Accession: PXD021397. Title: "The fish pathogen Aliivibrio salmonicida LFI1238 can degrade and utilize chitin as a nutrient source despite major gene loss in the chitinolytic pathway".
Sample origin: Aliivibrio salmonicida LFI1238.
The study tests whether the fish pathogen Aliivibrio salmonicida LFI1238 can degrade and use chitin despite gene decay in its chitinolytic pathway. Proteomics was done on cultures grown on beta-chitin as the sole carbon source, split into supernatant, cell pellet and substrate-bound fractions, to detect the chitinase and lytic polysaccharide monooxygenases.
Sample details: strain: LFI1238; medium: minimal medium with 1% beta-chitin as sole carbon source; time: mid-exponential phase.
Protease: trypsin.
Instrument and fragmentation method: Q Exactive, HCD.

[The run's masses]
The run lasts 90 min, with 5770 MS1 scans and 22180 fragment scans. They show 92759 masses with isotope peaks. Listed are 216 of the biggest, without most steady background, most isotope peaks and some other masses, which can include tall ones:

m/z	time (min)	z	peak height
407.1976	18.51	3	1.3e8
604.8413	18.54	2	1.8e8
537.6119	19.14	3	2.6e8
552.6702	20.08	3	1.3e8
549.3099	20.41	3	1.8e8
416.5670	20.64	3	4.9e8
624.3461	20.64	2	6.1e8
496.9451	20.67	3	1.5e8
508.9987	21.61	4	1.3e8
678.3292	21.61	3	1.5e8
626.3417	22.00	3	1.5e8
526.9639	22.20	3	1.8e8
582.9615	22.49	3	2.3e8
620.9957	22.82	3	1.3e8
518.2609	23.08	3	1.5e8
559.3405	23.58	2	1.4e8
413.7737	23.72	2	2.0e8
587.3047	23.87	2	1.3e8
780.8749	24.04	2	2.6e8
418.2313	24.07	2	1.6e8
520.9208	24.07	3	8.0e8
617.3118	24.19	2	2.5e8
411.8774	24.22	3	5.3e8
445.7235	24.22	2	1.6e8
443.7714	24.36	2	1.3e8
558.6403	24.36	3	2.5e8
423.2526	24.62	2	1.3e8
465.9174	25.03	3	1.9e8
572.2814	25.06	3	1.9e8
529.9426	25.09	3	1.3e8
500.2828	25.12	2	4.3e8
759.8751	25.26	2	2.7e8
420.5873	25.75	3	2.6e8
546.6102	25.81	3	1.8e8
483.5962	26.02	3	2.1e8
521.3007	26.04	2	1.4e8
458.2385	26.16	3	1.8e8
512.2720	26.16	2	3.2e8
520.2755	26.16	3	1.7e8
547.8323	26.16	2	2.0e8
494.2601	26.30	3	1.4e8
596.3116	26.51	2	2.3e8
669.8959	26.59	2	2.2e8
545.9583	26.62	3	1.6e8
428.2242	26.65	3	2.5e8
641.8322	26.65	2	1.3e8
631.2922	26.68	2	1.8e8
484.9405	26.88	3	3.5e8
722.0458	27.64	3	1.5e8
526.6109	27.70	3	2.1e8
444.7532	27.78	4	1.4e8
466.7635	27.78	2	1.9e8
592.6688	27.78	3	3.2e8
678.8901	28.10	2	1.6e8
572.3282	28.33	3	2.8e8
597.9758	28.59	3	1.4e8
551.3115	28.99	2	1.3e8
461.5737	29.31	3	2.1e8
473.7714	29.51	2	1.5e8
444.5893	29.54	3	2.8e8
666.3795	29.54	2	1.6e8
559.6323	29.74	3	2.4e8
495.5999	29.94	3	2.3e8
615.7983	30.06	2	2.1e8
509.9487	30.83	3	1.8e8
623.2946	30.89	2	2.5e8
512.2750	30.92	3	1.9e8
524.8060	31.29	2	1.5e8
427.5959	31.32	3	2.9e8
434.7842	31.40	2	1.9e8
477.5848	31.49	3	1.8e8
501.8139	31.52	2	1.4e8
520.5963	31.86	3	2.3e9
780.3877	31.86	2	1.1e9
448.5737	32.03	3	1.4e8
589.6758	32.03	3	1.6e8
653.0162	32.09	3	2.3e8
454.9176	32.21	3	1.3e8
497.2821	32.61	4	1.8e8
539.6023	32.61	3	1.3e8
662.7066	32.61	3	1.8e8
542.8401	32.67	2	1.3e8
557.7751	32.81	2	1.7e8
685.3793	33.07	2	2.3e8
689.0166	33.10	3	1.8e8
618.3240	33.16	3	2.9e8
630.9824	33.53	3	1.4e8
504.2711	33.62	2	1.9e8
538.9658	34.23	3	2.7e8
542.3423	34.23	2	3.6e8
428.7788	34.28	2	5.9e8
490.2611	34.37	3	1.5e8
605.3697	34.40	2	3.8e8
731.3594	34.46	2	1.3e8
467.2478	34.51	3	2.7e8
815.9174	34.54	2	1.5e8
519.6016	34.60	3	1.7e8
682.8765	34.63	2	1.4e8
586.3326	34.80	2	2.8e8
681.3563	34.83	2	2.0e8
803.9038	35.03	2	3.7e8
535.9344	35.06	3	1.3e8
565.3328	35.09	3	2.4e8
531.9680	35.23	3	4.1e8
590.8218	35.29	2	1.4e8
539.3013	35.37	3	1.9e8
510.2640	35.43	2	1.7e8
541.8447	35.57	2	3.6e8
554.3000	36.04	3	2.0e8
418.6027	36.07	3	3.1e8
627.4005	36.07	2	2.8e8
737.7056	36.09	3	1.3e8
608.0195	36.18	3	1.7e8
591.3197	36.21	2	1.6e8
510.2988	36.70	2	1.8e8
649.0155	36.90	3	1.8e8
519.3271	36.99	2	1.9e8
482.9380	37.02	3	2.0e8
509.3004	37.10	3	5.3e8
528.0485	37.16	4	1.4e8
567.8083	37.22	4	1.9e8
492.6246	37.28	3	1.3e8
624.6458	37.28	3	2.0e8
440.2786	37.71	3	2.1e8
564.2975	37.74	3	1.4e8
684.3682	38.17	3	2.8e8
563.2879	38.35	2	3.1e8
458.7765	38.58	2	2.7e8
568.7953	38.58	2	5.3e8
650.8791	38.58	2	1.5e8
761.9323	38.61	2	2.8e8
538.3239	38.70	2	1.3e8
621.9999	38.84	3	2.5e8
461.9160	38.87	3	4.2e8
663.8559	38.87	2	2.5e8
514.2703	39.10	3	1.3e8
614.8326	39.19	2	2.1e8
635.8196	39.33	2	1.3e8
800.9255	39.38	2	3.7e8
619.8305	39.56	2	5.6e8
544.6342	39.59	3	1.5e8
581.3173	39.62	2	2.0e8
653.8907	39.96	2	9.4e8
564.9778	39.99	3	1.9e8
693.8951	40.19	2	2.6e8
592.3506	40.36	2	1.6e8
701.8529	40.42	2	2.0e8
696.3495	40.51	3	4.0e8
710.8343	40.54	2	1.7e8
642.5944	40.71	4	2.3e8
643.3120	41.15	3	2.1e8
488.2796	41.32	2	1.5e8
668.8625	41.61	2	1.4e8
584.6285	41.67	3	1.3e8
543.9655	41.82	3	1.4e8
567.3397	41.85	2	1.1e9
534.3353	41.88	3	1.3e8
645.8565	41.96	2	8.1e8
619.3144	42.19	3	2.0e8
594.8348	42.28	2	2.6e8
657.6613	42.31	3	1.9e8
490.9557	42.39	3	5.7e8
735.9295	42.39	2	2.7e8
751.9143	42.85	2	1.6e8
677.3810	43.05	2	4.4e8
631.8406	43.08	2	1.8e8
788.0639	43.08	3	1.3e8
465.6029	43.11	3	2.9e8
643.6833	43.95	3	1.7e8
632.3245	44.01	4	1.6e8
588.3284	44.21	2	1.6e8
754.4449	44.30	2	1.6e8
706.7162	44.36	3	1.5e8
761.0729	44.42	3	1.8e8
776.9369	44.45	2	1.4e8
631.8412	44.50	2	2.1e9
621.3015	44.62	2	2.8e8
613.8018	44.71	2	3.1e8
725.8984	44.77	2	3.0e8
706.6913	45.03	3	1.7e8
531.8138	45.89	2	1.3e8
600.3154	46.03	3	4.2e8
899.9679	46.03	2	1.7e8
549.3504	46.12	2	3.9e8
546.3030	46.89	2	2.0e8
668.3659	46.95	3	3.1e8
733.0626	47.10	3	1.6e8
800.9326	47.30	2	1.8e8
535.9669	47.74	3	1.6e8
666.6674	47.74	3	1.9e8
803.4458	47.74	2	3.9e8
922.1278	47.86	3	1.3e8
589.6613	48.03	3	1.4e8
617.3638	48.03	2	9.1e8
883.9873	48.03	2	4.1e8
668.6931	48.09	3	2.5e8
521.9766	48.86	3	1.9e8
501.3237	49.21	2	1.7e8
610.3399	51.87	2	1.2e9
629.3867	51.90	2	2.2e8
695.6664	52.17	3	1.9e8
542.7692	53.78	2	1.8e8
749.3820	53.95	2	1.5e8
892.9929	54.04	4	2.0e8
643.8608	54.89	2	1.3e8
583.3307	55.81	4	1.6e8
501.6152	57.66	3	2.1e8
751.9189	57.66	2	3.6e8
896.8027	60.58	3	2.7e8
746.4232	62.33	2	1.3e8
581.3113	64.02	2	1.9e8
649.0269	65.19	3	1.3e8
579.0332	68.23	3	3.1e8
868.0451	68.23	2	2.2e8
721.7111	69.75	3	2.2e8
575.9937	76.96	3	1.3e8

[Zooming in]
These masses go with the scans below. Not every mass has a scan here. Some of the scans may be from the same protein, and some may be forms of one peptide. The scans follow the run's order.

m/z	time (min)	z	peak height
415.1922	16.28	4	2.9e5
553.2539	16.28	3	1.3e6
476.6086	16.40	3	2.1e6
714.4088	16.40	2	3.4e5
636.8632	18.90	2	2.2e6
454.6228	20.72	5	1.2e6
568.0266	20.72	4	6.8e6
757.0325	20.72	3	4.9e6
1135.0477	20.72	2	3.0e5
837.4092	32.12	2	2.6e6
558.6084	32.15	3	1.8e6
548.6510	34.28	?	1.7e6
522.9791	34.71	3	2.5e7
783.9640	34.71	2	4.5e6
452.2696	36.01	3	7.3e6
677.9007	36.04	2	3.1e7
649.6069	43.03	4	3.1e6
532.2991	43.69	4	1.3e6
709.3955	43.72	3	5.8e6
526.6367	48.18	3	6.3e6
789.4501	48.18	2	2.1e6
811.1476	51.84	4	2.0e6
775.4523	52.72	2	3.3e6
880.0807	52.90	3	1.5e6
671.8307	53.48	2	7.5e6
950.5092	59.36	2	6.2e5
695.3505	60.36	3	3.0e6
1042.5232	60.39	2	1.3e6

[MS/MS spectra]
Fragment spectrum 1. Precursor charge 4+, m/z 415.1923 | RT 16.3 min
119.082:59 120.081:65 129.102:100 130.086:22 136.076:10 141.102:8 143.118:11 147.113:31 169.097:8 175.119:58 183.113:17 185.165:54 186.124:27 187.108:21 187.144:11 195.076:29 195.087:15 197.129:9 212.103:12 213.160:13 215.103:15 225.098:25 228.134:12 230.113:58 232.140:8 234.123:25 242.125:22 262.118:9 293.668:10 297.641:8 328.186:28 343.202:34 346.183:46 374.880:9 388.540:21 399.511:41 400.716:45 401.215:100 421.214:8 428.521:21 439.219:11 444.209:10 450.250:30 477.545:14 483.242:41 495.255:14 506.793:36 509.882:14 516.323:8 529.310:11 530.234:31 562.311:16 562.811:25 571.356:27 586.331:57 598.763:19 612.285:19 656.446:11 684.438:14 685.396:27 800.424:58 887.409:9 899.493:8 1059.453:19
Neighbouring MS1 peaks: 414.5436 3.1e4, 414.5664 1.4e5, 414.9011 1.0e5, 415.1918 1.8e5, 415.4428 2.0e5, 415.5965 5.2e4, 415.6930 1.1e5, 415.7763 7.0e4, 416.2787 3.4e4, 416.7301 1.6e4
Plausible peptides:
#1 LNFSHGDFQEHGNR (0.99)
Source protein: Pyruvate kinase (pykF, B6EM22)
What each peak is:
175.119	y1
346.183	y3
483.242	y4
242.125	y4 2+
612.285	y5
887.409	y7
444.209	y7 2+
1059.453	y9
530.234	y9 2+
598.763	y10 2+
399.511	y10 3+
428.521	y11 3+
477.545	y12 3+
228.134	b2
297.641	y5-H2O 2+
120.081	F immonium
Probably mixed in: TQLVDVGKPER, 3+, precursor 414.57. Ions: b2 230.113, y3 401.215, y4 529.310, y5 586.331, y6 685.396, y7 800.424, y8 899.493

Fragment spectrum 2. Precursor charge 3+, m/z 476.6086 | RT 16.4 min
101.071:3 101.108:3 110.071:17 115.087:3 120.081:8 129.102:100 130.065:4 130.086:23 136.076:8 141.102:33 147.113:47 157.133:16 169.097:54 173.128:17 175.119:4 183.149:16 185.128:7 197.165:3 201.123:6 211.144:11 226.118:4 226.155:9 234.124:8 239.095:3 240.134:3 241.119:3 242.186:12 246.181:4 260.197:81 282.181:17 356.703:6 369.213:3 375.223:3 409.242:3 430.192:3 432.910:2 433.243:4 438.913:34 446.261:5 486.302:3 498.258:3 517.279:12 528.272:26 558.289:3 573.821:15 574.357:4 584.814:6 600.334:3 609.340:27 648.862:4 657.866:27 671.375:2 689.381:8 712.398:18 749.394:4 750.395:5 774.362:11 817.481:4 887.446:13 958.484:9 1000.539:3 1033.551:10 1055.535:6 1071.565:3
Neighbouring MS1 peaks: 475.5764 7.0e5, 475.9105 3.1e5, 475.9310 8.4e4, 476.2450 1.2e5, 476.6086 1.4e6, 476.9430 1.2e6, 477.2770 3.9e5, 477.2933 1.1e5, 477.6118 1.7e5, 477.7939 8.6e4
Plausible peptides:
#1 LPALSEKDKADLK (0.99)
Source protein: Pyruvate kinase (pykF, B6EM22)
What each peak is:
147.113	y1
260.197	y2
375.223	y3
446.261	y4
574.357	y5
689.381	y6
817.481	y7
409.242	y7 2+
1033.551	y9
517.279	y9 2+
573.821	y10 2+
609.340	y11 2+
657.866	y12 2+
438.913	y12 3+
211.144	b2
282.181	b3
584.814	b11 2+
129.102	y1-H2O
130.086	y1-NH3
242.186	y2-H2O
671.375	y6-H2O
600.334	y11-H2O 2+
648.862	y12-H2O 2+
183.149	a2
141.102	PA-CO internal
157.133	AL-CO internal
169.097	PA internal
173.128	LS-CO internal
185.128	AL internal
201.123	LS internal
369.213	PALS internal
430.192	DKAD internal
498.258	PALSE internal
101.108	K immonium

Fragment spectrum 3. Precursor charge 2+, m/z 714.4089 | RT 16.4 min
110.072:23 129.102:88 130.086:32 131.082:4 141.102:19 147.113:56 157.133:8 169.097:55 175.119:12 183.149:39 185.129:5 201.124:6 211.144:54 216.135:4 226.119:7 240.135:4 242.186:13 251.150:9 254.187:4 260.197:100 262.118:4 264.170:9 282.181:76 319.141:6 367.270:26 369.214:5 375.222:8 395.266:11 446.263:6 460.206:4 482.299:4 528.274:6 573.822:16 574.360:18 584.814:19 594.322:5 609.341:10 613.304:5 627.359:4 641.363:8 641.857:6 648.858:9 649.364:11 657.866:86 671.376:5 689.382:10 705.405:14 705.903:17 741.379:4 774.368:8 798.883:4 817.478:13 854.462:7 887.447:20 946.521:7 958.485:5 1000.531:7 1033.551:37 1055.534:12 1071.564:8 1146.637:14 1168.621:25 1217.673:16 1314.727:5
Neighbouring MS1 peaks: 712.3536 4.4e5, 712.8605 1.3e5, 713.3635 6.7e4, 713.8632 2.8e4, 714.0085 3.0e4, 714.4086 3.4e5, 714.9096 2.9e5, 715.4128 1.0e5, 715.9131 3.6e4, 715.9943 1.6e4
Same neutral mass as scan 2, at another charge and at about the same time. The peaks in common include scan 2's y4, y5, y6, y7, y9, y10 2+, y11 2+ and y12 2+.
Plausible peptides:
#1 LPALSEKDKADLK (0.99)
Source protein: Pyruvate kinase (pykF, B6EM22)
What each peak is:
147.113	y1
260.197	y2
375.222	y3
446.263	y4
574.360	y5
689.382	y6
817.478	y7
946.521	y8
1033.551	y9
1146.637	y10
573.822	y10 2+
1217.673	y11
609.341	y11 2+
1314.727	y12
657.866	y12 2+
211.144	b2
282.181	b3
395.266	b4
482.299	b5
854.462	b8
1168.621	b11
584.814	b11 2+
129.102	y1-H2O
130.086	y1-NH3
242.186	y2-H2O
671.376	y6-H2O
648.858	y12-H2O 2+
264.170	b3-H2O
183.149	a2
254.187	a3
367.270	a4
705.405	precursor-H2O 2+
141.102	PA-CO internal
157.133	AL-CO internal
169.097	PA internal
185.129	AL internal
201.124	LS internal
369.214	PALS internal
460.206	SEKD internal
649.364	y12-H2O 2+ isotope
705.903	precursor-H2O 2+ isotope

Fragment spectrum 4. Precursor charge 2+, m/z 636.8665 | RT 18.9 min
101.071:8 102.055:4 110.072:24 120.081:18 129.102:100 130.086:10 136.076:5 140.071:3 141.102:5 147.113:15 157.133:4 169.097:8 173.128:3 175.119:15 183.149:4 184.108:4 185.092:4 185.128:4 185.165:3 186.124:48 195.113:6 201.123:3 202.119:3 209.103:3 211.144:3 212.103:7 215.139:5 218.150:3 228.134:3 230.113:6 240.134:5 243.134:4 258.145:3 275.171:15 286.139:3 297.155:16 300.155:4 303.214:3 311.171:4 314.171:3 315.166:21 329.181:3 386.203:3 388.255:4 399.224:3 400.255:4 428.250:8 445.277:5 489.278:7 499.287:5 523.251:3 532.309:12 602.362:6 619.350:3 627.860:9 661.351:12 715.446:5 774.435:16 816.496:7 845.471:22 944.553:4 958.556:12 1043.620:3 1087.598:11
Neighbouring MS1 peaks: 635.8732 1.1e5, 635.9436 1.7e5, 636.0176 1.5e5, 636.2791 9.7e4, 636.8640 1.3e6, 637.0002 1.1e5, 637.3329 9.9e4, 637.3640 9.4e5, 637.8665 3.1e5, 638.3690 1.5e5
Plausible peptides:
#1 GKELALESGIGAK (0.90)
Source protein: Pyruvate kinase (pykF, B6EM22)
What each peak is:
147.113	y1
218.150	y2
275.171	y3
388.255	y4
445.277	y5
532.309	y6
661.351	y7
774.435	y8
845.471	y9
958.556	y10
1087.598	y11
186.124	b2
315.166	b3
428.250	b4
499.287	b5
129.102	y1-H2O
130.086	y1-NH3
201.123	y2-NH3
258.145	y3-NH3
169.097	b2-NH3
297.155	b3-H2O
400.255	a4
627.860	precursor-H2O 2+
157.133	LA-CO internal
185.128	LA internal
215.139	EL-CO internal
228.134	GIG internal
243.134	EL internal
314.171	ELA internal
102.055	E immonium

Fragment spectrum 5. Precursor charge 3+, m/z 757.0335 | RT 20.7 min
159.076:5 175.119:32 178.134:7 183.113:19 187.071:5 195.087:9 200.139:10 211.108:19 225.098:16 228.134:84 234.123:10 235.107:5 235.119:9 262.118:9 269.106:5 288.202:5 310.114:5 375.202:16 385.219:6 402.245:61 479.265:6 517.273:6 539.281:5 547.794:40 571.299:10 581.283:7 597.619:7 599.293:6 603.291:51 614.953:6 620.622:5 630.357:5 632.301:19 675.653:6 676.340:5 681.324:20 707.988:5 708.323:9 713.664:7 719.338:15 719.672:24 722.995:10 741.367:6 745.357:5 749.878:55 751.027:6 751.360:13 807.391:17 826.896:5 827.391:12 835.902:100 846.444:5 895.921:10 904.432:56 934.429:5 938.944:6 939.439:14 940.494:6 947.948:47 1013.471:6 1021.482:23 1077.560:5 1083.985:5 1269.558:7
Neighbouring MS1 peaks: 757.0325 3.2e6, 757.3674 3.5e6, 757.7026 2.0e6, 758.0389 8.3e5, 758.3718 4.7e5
Against scan 1, the neutral mass is about 611.34 Da heavier. Recurring here: scan 1's b2 and y1. Shifted by that mass, divided by the ion's charge: scan 1's y4 2+ to 547.794 (y9 2+ here), y7 2+ to 749.878 (y12 2+ here), y9 2+ to 835.902 (y14 2+ here), y10 2+ to 904.432 (y15 2+ here), y11 3+ to 632.301 (y16 3+ here).
Plausible peptides:
#1 LNFSHGDFQEHGNRIDNLR (0.99)
Source protein: Pyruvate kinase (pykF, B6EM22)
What each peak is:
175.119	y1
288.202	y2
402.245	y3
517.273	y4
630.357	y5
479.265	y8 2+
547.794	y9 2+
676.340	y11 2+
749.878	y12 2+
807.391	y13 2+
835.902	y14 2+
904.432	y15 2+
947.948	y16 2+
632.301	y16 3+
1021.482	y17 2+
681.324	y17 3+
719.338	y18 3+
228.134	b2
375.202	b3
599.293	b5
934.429	b16 2+
385.219	y3-NH3
940.494	y8-NH3
1077.560	y9-NH3
539.281	y9-NH3 2+
741.367	y12-NH3 2+
826.896	y14-H2O 2+
827.391	y14-NH3 2+
895.921	y15-NH3 2+
938.944	y16-H2O 2+
939.439	y16-NH3 2+
211.108	b2-NH3
581.283	b5-H2O
200.139	a2
571.299	a5
751.027	precursor-H2O 3+
751.360	precursor-NH3 3+
195.087	HG internal
225.098	SH internal
234.123	NF-CO internal
235.107	FS internal
262.118	NF internal
310.114	HGD internal
719.672	y18 3+ isotope

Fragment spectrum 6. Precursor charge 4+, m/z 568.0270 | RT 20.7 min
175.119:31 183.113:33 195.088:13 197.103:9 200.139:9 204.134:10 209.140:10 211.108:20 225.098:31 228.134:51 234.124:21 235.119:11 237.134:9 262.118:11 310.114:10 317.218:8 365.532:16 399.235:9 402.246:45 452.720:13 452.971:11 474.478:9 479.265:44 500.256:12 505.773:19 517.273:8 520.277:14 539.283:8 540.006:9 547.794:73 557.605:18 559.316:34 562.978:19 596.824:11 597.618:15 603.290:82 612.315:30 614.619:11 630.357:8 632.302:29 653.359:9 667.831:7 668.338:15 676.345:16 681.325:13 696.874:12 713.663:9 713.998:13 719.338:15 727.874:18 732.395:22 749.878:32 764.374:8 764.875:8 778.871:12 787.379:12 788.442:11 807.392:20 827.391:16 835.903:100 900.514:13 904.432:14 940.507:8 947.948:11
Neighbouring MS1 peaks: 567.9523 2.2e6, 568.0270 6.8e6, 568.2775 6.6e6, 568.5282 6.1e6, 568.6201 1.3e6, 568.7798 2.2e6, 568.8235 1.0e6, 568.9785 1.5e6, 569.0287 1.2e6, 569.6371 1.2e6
Same neutral mass as scan 5, at another charge and at about the same time. The peaks in common include that scan's y12 2+, y13 2+, y14 2+, y15 2+, y16 2+, y16 3+, y17 3+ and y18 3+.
Plausible peptides:
#1 LNFSHGDFQEHGNRIDNLR (0.99)
Source protein: Pyruvate kinase (pykF, B6EM22)
What each peak is:
175.119	y1
402.246	y3
517.273	y4
630.357	y5
479.265	y8 2+
547.794	y9 2+
365.532	y9 3+
612.315	y10 2+
676.345	y11 2+
749.878	y12 2+
500.256	y12 3+
807.392	y13 2+
835.903	y14 2+
557.605	y14 3+
904.432	y15 2+
603.290	y15 3+
947.948	y16 2+
632.302	y16 3+
474.478	y16 4+
681.325	y17 3+
719.338	y18 3+
228.134	b2
539.283	y9-NH3 2+
667.831	y11-NH3 2+
827.391	y14-NH3 2+
211.108	b2-NH3
200.139	a2
195.088	HG internal
197.103	SH-CO internal
225.098	SH internal
234.124	NF-CO internal
262.118	NF internal
310.114	HGD internal

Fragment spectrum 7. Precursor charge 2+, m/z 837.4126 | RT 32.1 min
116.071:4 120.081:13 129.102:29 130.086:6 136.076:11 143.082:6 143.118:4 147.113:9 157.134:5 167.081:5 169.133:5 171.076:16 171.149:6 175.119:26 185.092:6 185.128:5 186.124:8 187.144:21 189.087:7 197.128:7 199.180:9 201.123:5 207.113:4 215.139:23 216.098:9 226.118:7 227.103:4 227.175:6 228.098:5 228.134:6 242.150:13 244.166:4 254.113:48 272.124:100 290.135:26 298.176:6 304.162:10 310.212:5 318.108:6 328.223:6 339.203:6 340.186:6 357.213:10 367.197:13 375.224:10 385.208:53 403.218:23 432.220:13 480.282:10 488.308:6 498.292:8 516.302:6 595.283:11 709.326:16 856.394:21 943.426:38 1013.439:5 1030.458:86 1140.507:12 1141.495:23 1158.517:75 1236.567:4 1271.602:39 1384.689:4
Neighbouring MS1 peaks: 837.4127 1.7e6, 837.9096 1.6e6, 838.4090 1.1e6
Plausible peptides:
#1 STTLLQSSFNYQER (0.99)
Source protein: Thymidine kinase (tdk, B6EH44)
What each peak is:
175.119	y1
304.162	y2
432.220	y3
595.283	y4
709.326	y5
856.394	y6
943.426	y7
1030.458	y8
1158.517	y9
1271.602	y10
1384.689	y11
189.087	b2
290.135	b3
403.218	b4
516.302	b5
1013.439	y8-NH3
1140.507	y9-H2O
1141.495	y9-NH3
171.076	b2-H2O
272.124	b3-H2O
385.208	b4-H2O
498.292	b5-H2O
375.224	a4
488.308	a5
187.144	TL-CO internal
197.128	TL-H2O internal
199.180	LL-CO internal
215.139	TL internal
216.098	QS internal
227.175	LL internal
242.150	LQ internal
310.212	TLL-H2O internal
328.223	TLL internal
120.081	F immonium
136.076	Y immonium

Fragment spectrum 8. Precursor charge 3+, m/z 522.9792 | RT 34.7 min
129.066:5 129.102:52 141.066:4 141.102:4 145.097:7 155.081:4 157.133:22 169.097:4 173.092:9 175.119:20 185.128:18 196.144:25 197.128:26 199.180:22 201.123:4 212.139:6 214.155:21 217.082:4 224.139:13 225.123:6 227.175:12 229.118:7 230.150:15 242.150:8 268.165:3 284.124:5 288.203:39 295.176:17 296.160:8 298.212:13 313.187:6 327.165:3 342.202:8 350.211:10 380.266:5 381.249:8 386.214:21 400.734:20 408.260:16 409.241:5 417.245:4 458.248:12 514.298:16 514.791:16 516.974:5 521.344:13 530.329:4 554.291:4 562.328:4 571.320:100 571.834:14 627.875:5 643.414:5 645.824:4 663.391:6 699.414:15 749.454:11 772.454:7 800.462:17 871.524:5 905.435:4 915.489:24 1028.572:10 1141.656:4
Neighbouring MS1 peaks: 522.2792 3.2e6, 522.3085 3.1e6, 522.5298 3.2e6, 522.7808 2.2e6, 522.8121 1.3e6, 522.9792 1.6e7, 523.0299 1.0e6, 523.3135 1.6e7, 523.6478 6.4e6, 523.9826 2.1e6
Plausible peptides:
#1 QLAILLDTKGPEIR (0.99)
Source protein: Pyruvate kinase (pykF, B6EM22)
What each peak is:
175.119	y1
288.203	y2
417.245	y3
514.298	y4
571.320	y5
699.414	y6
350.211	y6 2+
800.462	y7
400.734	y7 2+
915.489	y8
458.248	y8 2+
1028.572	y9
514.791	y9 2+
1141.656	y10
627.875	y11 2+
663.391	y12 2+
242.150	b2
313.187	b3
554.291	y5-NH3
562.328	y10-H2O 2+
224.139	b2-H2O
225.123	b2-NH3
295.176	b3-H2O
296.160	b3-NH3
408.260	b4-H2O
409.241	b4-NH3
521.344	b5-H2O
749.454	b7-H2O
214.155	a2
516.974	precursor-H2O 3+
155.081	GP internal
157.133	LA-CO internal
185.128	LA internal
199.180	IL-CO internal
201.123	LD-CO internal
212.139	TK-H2O internal
217.082	DT internal
227.175	IL internal
229.118	LD internal
230.150	TK internal
284.124	GPE internal
298.212	LAI internal
342.202	LLD internal

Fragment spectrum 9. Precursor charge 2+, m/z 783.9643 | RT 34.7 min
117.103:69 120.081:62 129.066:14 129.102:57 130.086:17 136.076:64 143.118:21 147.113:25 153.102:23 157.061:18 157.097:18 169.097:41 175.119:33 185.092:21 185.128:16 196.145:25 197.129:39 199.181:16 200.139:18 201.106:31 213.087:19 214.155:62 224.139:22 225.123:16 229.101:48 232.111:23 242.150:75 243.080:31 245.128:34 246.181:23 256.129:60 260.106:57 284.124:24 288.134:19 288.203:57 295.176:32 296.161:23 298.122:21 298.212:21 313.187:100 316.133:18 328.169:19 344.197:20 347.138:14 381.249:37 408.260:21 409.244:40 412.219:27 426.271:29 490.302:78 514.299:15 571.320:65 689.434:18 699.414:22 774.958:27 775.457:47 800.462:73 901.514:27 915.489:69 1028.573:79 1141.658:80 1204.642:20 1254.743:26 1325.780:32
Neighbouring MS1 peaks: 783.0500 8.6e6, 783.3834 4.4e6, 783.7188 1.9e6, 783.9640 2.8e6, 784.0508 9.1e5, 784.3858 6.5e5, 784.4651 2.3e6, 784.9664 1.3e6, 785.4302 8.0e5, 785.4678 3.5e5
Same neutral mass as scan 8, in a different charge state and at about the same time. Recurring here: that scan's y2, y4, y5, y6, y7, y8, y9 and y10.
Plausible peptides:
#1 QLAILLDTKGPEIR (0.99)
Source protein: Pyruvate kinase (pykF, B6EM22)
What each peak is:
175.119	y1
288.203	y2
514.299	y4
571.320	y5
699.414	y6
800.462	y7
915.489	y8
1028.573	y9
1141.658	y10
1254.743	y11
1325.780	y12
242.150	b2
313.187	b3
426.271	b4
224.139	b2-H2O
225.123	b2-NH3
295.176	b3-H2O
296.161	b3-NH3
408.260	b4-H2O
409.244	b4-NH3
214.155	a2
774.958	precursor-H2O 2+
775.457	precursor-NH3 2+
185.128	LA internal
284.124	GPE internal
298.212	LAI internal
412.219	KGPE internal
Probably mixed in: VC[+57.0215]SPMVGTFYGASSPDAKPFVK, 3+, precursor 782.38. Ions: y1 147.113, y2 246.181, b2 260.106, b3 347.138, y4 490.302, y6 689.434, y8 901.514

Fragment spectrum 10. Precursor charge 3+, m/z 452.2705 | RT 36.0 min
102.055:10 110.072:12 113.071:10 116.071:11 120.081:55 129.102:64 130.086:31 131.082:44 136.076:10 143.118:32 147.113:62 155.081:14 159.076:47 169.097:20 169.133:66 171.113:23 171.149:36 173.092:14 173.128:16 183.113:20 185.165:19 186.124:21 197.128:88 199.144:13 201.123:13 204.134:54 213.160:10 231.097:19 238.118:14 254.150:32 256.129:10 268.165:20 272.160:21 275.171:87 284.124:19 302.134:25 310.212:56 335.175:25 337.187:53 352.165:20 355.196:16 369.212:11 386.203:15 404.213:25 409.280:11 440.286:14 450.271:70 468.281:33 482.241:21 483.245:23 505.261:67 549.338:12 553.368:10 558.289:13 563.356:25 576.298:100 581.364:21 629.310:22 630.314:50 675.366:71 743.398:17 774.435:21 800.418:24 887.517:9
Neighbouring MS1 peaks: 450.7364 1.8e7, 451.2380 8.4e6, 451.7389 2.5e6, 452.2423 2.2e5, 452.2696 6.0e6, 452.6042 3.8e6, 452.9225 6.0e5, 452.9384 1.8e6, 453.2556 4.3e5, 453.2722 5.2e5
Plausible peptides:
#1 LSAPVIVVATEAGK (0.99)
Source protein: Pyruvate kinase (pykF, B6EM22)
What each peak is:
147.113	y1
204.134	y2
275.171	y3
404.213	y4
505.261	y5
576.298	y6
675.366	y7
774.435	y8
887.517	y9
201.123	b2
272.160	b3
369.212	b4
468.281	b5
581.364	b6
129.102	y1-H2O
130.086	y1-NH3
186.124	y2-H2O
386.203	y4-H2O
558.289	y6-H2O
183.113	b2-H2O
254.150	b3-H2O
450.271	b5-H2O
563.356	b6-H2O
173.128	a2
440.286	a5
553.368	a6
131.082	SA-CO internal
143.118	VA-CO internal
155.081	AT-H2O internal
159.076	SA internal
169.097	AP internal
169.133	PV-CO internal
171.113	VA internal
171.149	VV-CO internal
173.092	AT internal
185.165	VI-CO internal
197.128	PV internal
199.144	VV internal
213.160	VI internal
231.097	TE internal
238.118	SAP-H2O internal
256.129	SAP internal
268.165	APV internal
284.124	ATE-H2O internal
302.134	ATE internal
310.212	PVI internal
355.196	SAPV internal
409.280	PVIV internal
102.055	E immonium

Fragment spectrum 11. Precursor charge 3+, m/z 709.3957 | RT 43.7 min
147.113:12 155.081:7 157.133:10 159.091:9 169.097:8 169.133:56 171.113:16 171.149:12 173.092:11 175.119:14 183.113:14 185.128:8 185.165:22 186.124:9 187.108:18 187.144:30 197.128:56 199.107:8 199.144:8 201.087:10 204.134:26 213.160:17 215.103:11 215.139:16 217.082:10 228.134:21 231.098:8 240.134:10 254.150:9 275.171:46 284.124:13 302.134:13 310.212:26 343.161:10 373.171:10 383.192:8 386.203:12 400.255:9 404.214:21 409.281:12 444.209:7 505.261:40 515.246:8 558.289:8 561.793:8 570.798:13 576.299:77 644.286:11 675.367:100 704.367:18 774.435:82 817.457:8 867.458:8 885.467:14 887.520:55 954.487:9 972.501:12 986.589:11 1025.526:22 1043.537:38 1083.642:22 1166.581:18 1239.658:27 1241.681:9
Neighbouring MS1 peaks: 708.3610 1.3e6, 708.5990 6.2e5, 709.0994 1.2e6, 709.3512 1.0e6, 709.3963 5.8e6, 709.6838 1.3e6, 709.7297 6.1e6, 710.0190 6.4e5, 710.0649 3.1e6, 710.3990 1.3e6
Against scan 10, the neutral mass is about 771.38 Da heavier. The peaks in common include scan 10's y2, y3, y4, y5, y6, y7, y8 and y9. Moved by the same mass: that scan's b2 to 972.501 (b10 here), b3 to 1043.537 (b11 here), b5 to 1239.658 (b13 here).
Plausible peptides:
#1 GAVDTAEKLSAPVIVVATEAGK (0.99)
Source protein: Pyruvate kinase (pykF, B6EM22)
What each peak is:
147.113	y1
204.134	y2
275.171	y3
404.214	y4
505.261	y5
576.299	y6
675.367	y7
774.435	y8
887.520	y9
986.589	y10
1083.642	y11
228.134	b3
343.161	b4
444.209	b5
515.246	b6
644.286	b7
885.467	b9
972.501	b10
1043.537	b11
570.798	b12 2+
1239.658	b13
186.124	y2-H2O
187.108	y2-NH3
386.203	y4-H2O
558.289	y6-H2O
867.458	b9-H2O
954.487	b10-H2O
1025.526	b11-H2O
561.793	b12-H2O 2+
155.081	TA-H2O internal
169.097	AP internal
169.133	PV-CO internal
171.113	AV internal
171.149	VV-CO internal
173.092	TA internal
185.165	VI-CO internal
197.128	PV internal
199.144	VV internal
201.087	AE internal
213.160	VI internal
215.103	VD internal
217.082	DT internal
231.098	TE internal
284.124	TAE-H2O internal
302.134	TAE internal
310.212	PVI internal
373.171	ATEA internal
400.255	KLSA internal
409.281	PVIV internal

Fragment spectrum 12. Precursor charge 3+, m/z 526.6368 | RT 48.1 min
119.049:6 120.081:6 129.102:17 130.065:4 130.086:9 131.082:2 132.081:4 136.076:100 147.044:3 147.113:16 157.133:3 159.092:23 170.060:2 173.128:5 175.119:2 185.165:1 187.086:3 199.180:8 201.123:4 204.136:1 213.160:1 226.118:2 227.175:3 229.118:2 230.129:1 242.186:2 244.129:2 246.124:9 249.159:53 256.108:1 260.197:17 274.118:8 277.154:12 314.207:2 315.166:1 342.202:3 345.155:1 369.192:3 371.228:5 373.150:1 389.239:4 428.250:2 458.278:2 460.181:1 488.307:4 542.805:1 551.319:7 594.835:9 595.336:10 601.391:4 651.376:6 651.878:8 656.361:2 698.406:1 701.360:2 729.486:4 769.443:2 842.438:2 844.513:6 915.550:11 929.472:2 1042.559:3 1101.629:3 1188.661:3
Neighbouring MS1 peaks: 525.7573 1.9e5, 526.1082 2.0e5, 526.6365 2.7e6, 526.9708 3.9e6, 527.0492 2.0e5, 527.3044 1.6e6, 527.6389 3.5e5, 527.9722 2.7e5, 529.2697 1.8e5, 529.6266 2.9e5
Plausible peptides:
#1 YLLSWADKLVELK (0.99)
Source protein: Thymidine kinase (tdk, B6EH44)
What each peak is:
147.113	y1
260.197	y2
389.239	y3
488.307	y4
601.391	y5
729.486	y6
844.513	y7
915.550	y8
458.278	y8 2+
1101.629	y9
551.319	y9 2+
1188.661	y10
594.835	y10 2+
651.376	y11 2+
277.154	b2
595.336	b10 2+
129.102	y1-H2O
130.086	y1-NH3
242.186	y2-H2O
371.228	y3-H2O
542.805	y9-NH3 2+
249.159	a2
173.128	LS-CO internal
185.165	LV-CO internal
199.180	LL-CO internal
201.123	LS internal
213.160	LV internal
227.175	LL internal
229.118	VE internal
244.129	DK internal
246.124	SW-CO internal
256.108	SW-H2O internal
274.118	SW internal
314.207	LLS internal
315.166	ADK internal
342.202	LVE internal
345.155	SWA internal
373.150	WAD internal
428.250	ADKL internal
460.181	SWAD internal
136.076	Y immonium
159.092	W immonium
651.878	y11 2+ isotope

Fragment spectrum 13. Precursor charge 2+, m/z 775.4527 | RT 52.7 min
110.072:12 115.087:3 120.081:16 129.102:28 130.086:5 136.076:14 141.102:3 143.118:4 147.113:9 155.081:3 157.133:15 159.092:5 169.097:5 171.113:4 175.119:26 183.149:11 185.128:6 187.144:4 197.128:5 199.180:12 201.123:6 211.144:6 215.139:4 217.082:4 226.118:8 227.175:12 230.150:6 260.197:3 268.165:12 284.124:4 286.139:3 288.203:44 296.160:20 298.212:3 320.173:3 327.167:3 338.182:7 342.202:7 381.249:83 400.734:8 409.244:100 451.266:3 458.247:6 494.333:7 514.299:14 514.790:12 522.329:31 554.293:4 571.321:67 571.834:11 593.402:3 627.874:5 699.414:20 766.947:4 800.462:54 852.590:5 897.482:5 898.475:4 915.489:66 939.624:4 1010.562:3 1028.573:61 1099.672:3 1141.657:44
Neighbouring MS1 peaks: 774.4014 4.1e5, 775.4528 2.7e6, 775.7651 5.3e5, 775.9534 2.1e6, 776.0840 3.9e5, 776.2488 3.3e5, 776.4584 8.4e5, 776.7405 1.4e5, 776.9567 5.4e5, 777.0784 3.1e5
Against scan 9, the neutral mass is about 17.02 Da lighter. Shared peaks include scan 9's y2, y4, y5, y6, y7, y8, y9 and y10. Shifted by that mass: scan 9's b3 to 296.160, b4 to 409.244.
Plausible peptides:
#1 [-17.0265]-QLAILLDTKGPEIR (0.99)
Source protein: Pyruvate kinase (pykF, B6EM22)
What each peak is:
175.119	y1
288.203	y2
514.299	y4
571.321	y5
699.414	y6
800.462	y7
400.734	y7 2+
915.489	y8
458.247	y8 2+
1028.573	y9
514.790	y9 2+
1141.657	y10
627.874	y11 2+
296.160	b3
409.244	b4
522.329	b5
554.293	y5-NH3
897.482	y8-H2O
1010.562	y9-H2O
197.128	a2
268.165	a3
381.249	a4
494.333	a5
155.081	GP internal
157.133	LA-CO internal
185.128	LA internal
199.180	IL-CO internal
217.082	DT internal
227.175	IL internal
230.150	TK internal
284.124	GPE internal
298.212	LAI internal
342.202	LLD internal

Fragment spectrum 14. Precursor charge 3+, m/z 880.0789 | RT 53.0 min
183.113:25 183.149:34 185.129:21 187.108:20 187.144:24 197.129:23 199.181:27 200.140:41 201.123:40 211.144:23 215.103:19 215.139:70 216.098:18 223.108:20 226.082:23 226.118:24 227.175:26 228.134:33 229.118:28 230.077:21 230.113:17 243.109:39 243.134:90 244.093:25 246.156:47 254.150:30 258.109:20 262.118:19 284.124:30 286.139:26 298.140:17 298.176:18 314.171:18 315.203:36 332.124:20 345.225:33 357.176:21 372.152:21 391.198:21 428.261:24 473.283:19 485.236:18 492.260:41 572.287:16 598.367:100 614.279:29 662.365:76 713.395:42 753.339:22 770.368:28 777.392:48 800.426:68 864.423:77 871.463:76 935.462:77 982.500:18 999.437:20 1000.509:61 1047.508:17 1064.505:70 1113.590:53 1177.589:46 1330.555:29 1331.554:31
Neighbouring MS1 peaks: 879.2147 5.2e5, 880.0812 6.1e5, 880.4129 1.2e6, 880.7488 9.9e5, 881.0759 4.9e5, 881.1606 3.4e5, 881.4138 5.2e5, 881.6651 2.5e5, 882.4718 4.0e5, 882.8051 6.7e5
Plausible peptides:
#1 IENQEGVDNFDSILEASDGIM[+15.9949]VAR (0.99)
Source protein: Pyruvate kinase (pykF, B6EM22)
What each peak is:
246.156	y2
345.225	y3
492.260	y4
662.365	y6
777.392	y7
864.423	y8
935.462	y9
1064.505	y10
1177.589	y11
243.134	b2
357.176	b3
485.236	b4
614.279	b5
770.368	b7
999.437	b9
428.261	y4-CH4SO
598.367	y6-CH4SO
713.395	y7-CH4SO
800.426	y8-CH4SO
871.463	y9-CH4SO
1000.509	y10-CH4SO
1113.590	y11-CH4SO
753.339	b7-NH3
1330.555	b12-H2O
215.139	a2
286.139	EGV internal
314.171	LEA internal
372.152	ENQ internal
1331.554	b12-H2O isotope

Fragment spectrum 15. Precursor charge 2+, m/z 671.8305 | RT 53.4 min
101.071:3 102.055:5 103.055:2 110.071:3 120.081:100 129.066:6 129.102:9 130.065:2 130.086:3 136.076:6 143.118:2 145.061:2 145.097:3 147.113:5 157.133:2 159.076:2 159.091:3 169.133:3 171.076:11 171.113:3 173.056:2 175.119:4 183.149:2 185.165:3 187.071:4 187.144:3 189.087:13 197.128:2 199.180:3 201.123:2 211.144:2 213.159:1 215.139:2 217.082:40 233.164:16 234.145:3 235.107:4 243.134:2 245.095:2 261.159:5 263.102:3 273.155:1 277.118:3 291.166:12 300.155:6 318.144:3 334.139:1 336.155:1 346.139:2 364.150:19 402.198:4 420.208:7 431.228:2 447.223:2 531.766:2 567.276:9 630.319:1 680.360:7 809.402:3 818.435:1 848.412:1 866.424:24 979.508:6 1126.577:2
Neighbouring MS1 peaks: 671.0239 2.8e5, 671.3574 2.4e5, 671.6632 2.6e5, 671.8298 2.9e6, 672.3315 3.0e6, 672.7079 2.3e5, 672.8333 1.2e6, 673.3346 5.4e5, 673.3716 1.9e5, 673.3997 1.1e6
Plausible peptides:
#1 TDFLGELFEGSK (0.99)
Source protein: Thymidine kinase (tdk, B6EH44)
What each peak is:
147.113	y1
234.145	y2
291.166	y3
420.208	y4
567.276	y5
680.360	y6
809.402	y7
866.424	y8
979.508	y9
1126.577	y10
217.082	b2
364.150	b3
129.102	y1-H2O
130.086	y1-NH3
273.155	y3-H2O
402.198	y4-H2O
848.412	y8-H2O
346.139	b3-H2O
189.087	a2
336.155	a3
143.118	LG-CO internal
145.061	GS internal
159.076	GE-CO internal
171.113	LG internal
187.071	GE internal
215.139	EL-CO internal
233.164	FL-CO internal
235.107	DF-CO internal
243.134	EL internal
261.159	FL internal
263.102	DF internal
277.118	FE internal
300.155	LGE internal
334.139	FEG internal
447.223	FLGE internal
102.055	E immonium
120.081	F immonium

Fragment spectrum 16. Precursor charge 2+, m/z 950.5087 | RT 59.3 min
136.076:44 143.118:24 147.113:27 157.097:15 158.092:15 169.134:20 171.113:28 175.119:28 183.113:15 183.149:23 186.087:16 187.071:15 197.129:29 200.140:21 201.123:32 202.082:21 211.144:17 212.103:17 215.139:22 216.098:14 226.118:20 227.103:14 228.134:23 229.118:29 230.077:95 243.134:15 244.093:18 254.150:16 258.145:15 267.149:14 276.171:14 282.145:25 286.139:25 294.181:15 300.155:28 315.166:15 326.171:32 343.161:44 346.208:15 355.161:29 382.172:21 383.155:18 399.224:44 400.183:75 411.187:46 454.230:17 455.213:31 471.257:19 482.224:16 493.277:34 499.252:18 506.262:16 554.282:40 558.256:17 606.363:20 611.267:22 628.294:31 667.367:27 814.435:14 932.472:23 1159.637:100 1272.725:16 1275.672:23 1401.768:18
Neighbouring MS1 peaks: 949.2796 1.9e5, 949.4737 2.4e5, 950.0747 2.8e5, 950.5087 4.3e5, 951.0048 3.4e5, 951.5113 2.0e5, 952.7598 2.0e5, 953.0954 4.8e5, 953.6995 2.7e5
Plausible peptides:
#1 [+57.0215]-GDLGVEIPVEEVIFAQK (0.60)
#2 GD[+57.0215]LGVEIPVEEVIFAQK (0.10)
The site of the modification is ambiguous.
Source protein: Pyruvate kinase (pykF, B6EM22), if the peptide is right
What each peak is under the best match:
147.113	y1
346.208	y3
493.277	y4
606.363	y5
1159.637	y10
1272.725	y11
1401.768	y12
230.077	b2
343.161	b3
400.183	b4
499.252	b5
628.294	b6
258.145	y2-NH3
382.172	b4-H2O
202.082	a2
315.166	a3
471.257	a5
286.139	DLG internal
326.171	PVE internal
399.224	LGVE internal
455.213	PVEE internal
554.282	PVEEV internal
667.367	PVEEVI internal

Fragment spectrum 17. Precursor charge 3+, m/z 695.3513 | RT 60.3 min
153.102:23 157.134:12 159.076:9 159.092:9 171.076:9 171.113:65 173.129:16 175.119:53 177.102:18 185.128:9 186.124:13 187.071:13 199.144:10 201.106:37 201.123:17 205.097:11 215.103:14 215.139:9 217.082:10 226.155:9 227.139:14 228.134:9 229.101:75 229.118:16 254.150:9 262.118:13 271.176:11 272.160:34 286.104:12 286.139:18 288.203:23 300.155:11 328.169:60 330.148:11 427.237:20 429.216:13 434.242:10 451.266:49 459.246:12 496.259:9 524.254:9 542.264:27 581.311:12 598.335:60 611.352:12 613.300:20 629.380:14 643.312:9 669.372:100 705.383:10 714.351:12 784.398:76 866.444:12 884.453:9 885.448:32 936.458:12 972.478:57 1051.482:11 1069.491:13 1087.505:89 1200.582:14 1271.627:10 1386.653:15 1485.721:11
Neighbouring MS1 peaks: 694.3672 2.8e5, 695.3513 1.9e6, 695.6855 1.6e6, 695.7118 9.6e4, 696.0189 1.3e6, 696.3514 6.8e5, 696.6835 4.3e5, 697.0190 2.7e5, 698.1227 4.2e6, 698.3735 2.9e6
Plausible peptides:
#1 GITPMVVDAIDSTDAFYLR (0.99)
Source protein: Pyruvate kinase (pykF, B6EM22)
What each peak is:
175.119	y1
288.203	y2
451.266	y3
598.335	y4
669.372	y5
784.398	y6
885.448	y7
972.478	y8
1087.505	y9
1200.582	y10
1271.627	y11
1386.653	y12
1485.721	y13
171.113	b2
272.160	b3
884.453	b9
271.176	y2-NH3
434.242	y3-NH3
1069.491	y9-H2O
153.102	b2-H2O
254.150	b3-H2O
581.311	b6-H2O
866.444	b9-H2O
157.134	AI-CO internal
159.076	DA-CO internal
185.128	AI internal
187.071	DA internal
199.144	VV internal
201.106	PM-CO internal
201.123	ID-CO internal
215.103	VD internal
215.139	IT internal
217.082	TD internal
229.101	PM internal
229.118	ID internal
286.139	VDA internal
300.155	DAI internal
328.169	PMV internal
330.148	TPM internal
427.237	PMVV internal
429.216	TPMV internal
542.264	PMVVD internal
613.300	PMVVDA internal

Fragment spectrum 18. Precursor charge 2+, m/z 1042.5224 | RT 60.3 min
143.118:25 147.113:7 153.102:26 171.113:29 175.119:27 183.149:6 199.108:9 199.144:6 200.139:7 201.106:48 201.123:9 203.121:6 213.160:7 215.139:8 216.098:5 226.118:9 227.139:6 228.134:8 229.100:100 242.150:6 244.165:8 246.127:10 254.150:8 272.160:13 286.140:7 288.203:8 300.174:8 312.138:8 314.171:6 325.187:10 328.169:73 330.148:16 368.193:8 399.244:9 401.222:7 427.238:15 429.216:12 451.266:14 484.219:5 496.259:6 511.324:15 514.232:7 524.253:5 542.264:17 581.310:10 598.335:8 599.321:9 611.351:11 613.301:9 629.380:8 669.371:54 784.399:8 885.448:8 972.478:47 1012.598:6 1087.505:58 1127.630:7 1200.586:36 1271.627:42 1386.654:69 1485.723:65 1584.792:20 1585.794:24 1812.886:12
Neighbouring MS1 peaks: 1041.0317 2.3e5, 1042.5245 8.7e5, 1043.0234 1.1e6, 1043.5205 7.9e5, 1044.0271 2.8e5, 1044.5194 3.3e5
The same neutral mass as scan 17, at another charge and at about the same time. The peaks in common include that scan's y6, y7, y8, y9, y10, y11, y12 and y13.
Plausible peptides:
#1 GITPMVVDAIDSTDAFYLR (0.99)
Source protein: Pyruvate kinase (pykF, B6EM22)
What each peak is:
175.119	y1
288.203	y2
451.266	y3
598.335	y4
669.371	y5
784.399	y6
885.448	y7
972.478	y8
1087.505	y9
1200.586	y10
1271.627	y11
1386.654	y12
1485.723	y13
1584.792	y14
1812.886	y16
171.113	b2
272.160	b3
599.321	b6
153.102	b2-H2O
254.150	b3-H2O
581.310	b6-H2O
143.118	a2
244.165	a3
199.108	TP internal
199.144	VV internal
201.106	PM-CO internal
215.139	IT internal
229.100	PM internal
286.140	VDA internal
312.138	TPM-H2O internal
314.171	VVD internal
328.169	PMV internal
330.148	TPM internal
427.238	PMVV internal
429.216	TPMV internal
542.264	PMVVD internal
613.301	PMVVDA internal
1585.794	y14 isotope

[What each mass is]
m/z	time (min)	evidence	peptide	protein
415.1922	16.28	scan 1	LNFSHGDFQEHGNR	pykF
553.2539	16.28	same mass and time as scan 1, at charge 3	LNFSHGDFQEHGNR	pykF
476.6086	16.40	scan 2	LPALSEKDKADLK	pykF
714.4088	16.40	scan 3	LPALSEKDKADLK	pykF
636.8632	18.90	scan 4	GKELALESGIGAK	pykF
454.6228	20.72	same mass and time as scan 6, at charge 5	LNFSHGDFQEHGNRIDNLR	pykF
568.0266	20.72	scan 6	LNFSHGDFQEHGNRIDNLR	pykF
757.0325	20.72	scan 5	LNFSHGDFQEHGNRIDNLR	pykF
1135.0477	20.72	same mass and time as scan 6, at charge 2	LNFSHGDFQEHGNRIDNLR	pykF
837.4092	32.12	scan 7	STTLLQSSFNYQER	tdk
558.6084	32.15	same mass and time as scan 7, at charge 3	STTLLQSSFNYQER	tdk
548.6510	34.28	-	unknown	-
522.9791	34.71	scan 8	QLAILLDTKGPEIR	pykF
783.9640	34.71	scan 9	QLAILLDTKGPEIR	pykF
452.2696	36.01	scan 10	LSAPVIVVATEAGK	pykF
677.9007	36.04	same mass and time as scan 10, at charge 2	LSAPVIVVATEAGK	pykF
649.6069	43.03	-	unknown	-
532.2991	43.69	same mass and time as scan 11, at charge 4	GAVDTAEKLSAPVIVVATEAGK	pykF
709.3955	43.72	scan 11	GAVDTAEKLSAPVIVVATEAGK	pykF
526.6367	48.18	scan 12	YLLSWADKLVELK	tdk
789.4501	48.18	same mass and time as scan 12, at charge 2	YLLSWADKLVELK	tdk
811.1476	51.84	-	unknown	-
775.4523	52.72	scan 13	[-17.0265]-QLAILLDTKGPEIR	pykF
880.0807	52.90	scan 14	IENQEGVDNFDSILEASDGIM[+15.9949]VAR	pykF
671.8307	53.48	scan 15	TDFLGELFEGSK	tdk
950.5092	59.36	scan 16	[+57.0215]-GDLGVEIPVEEVIFAQK (uncertain)	pykF, if the peptide is right
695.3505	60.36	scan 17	GITPMVVDAIDSTDAFYLR	pykF
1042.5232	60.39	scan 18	GITPMVVDAIDSTDAFYLR	pykF

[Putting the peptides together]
- Scans 1, 2, 3, 4, 5, 6, 8, 9, 10, 11, 13, 14, 17 and 18: 9 peptides of Pyruvate kinase (pykF, B6EM22). These scans cover residues 33-51, 60-73, 167-179, 221-244, 361-382 and 414-445 of its 470 residues. Scan 16 may belong here too.
- Scans 7, 12 and 15: 3 peptides of Thymidine kinase (tdk, B6EH44). These scans cover residues 16-29 and 118-142 of its 192 residues.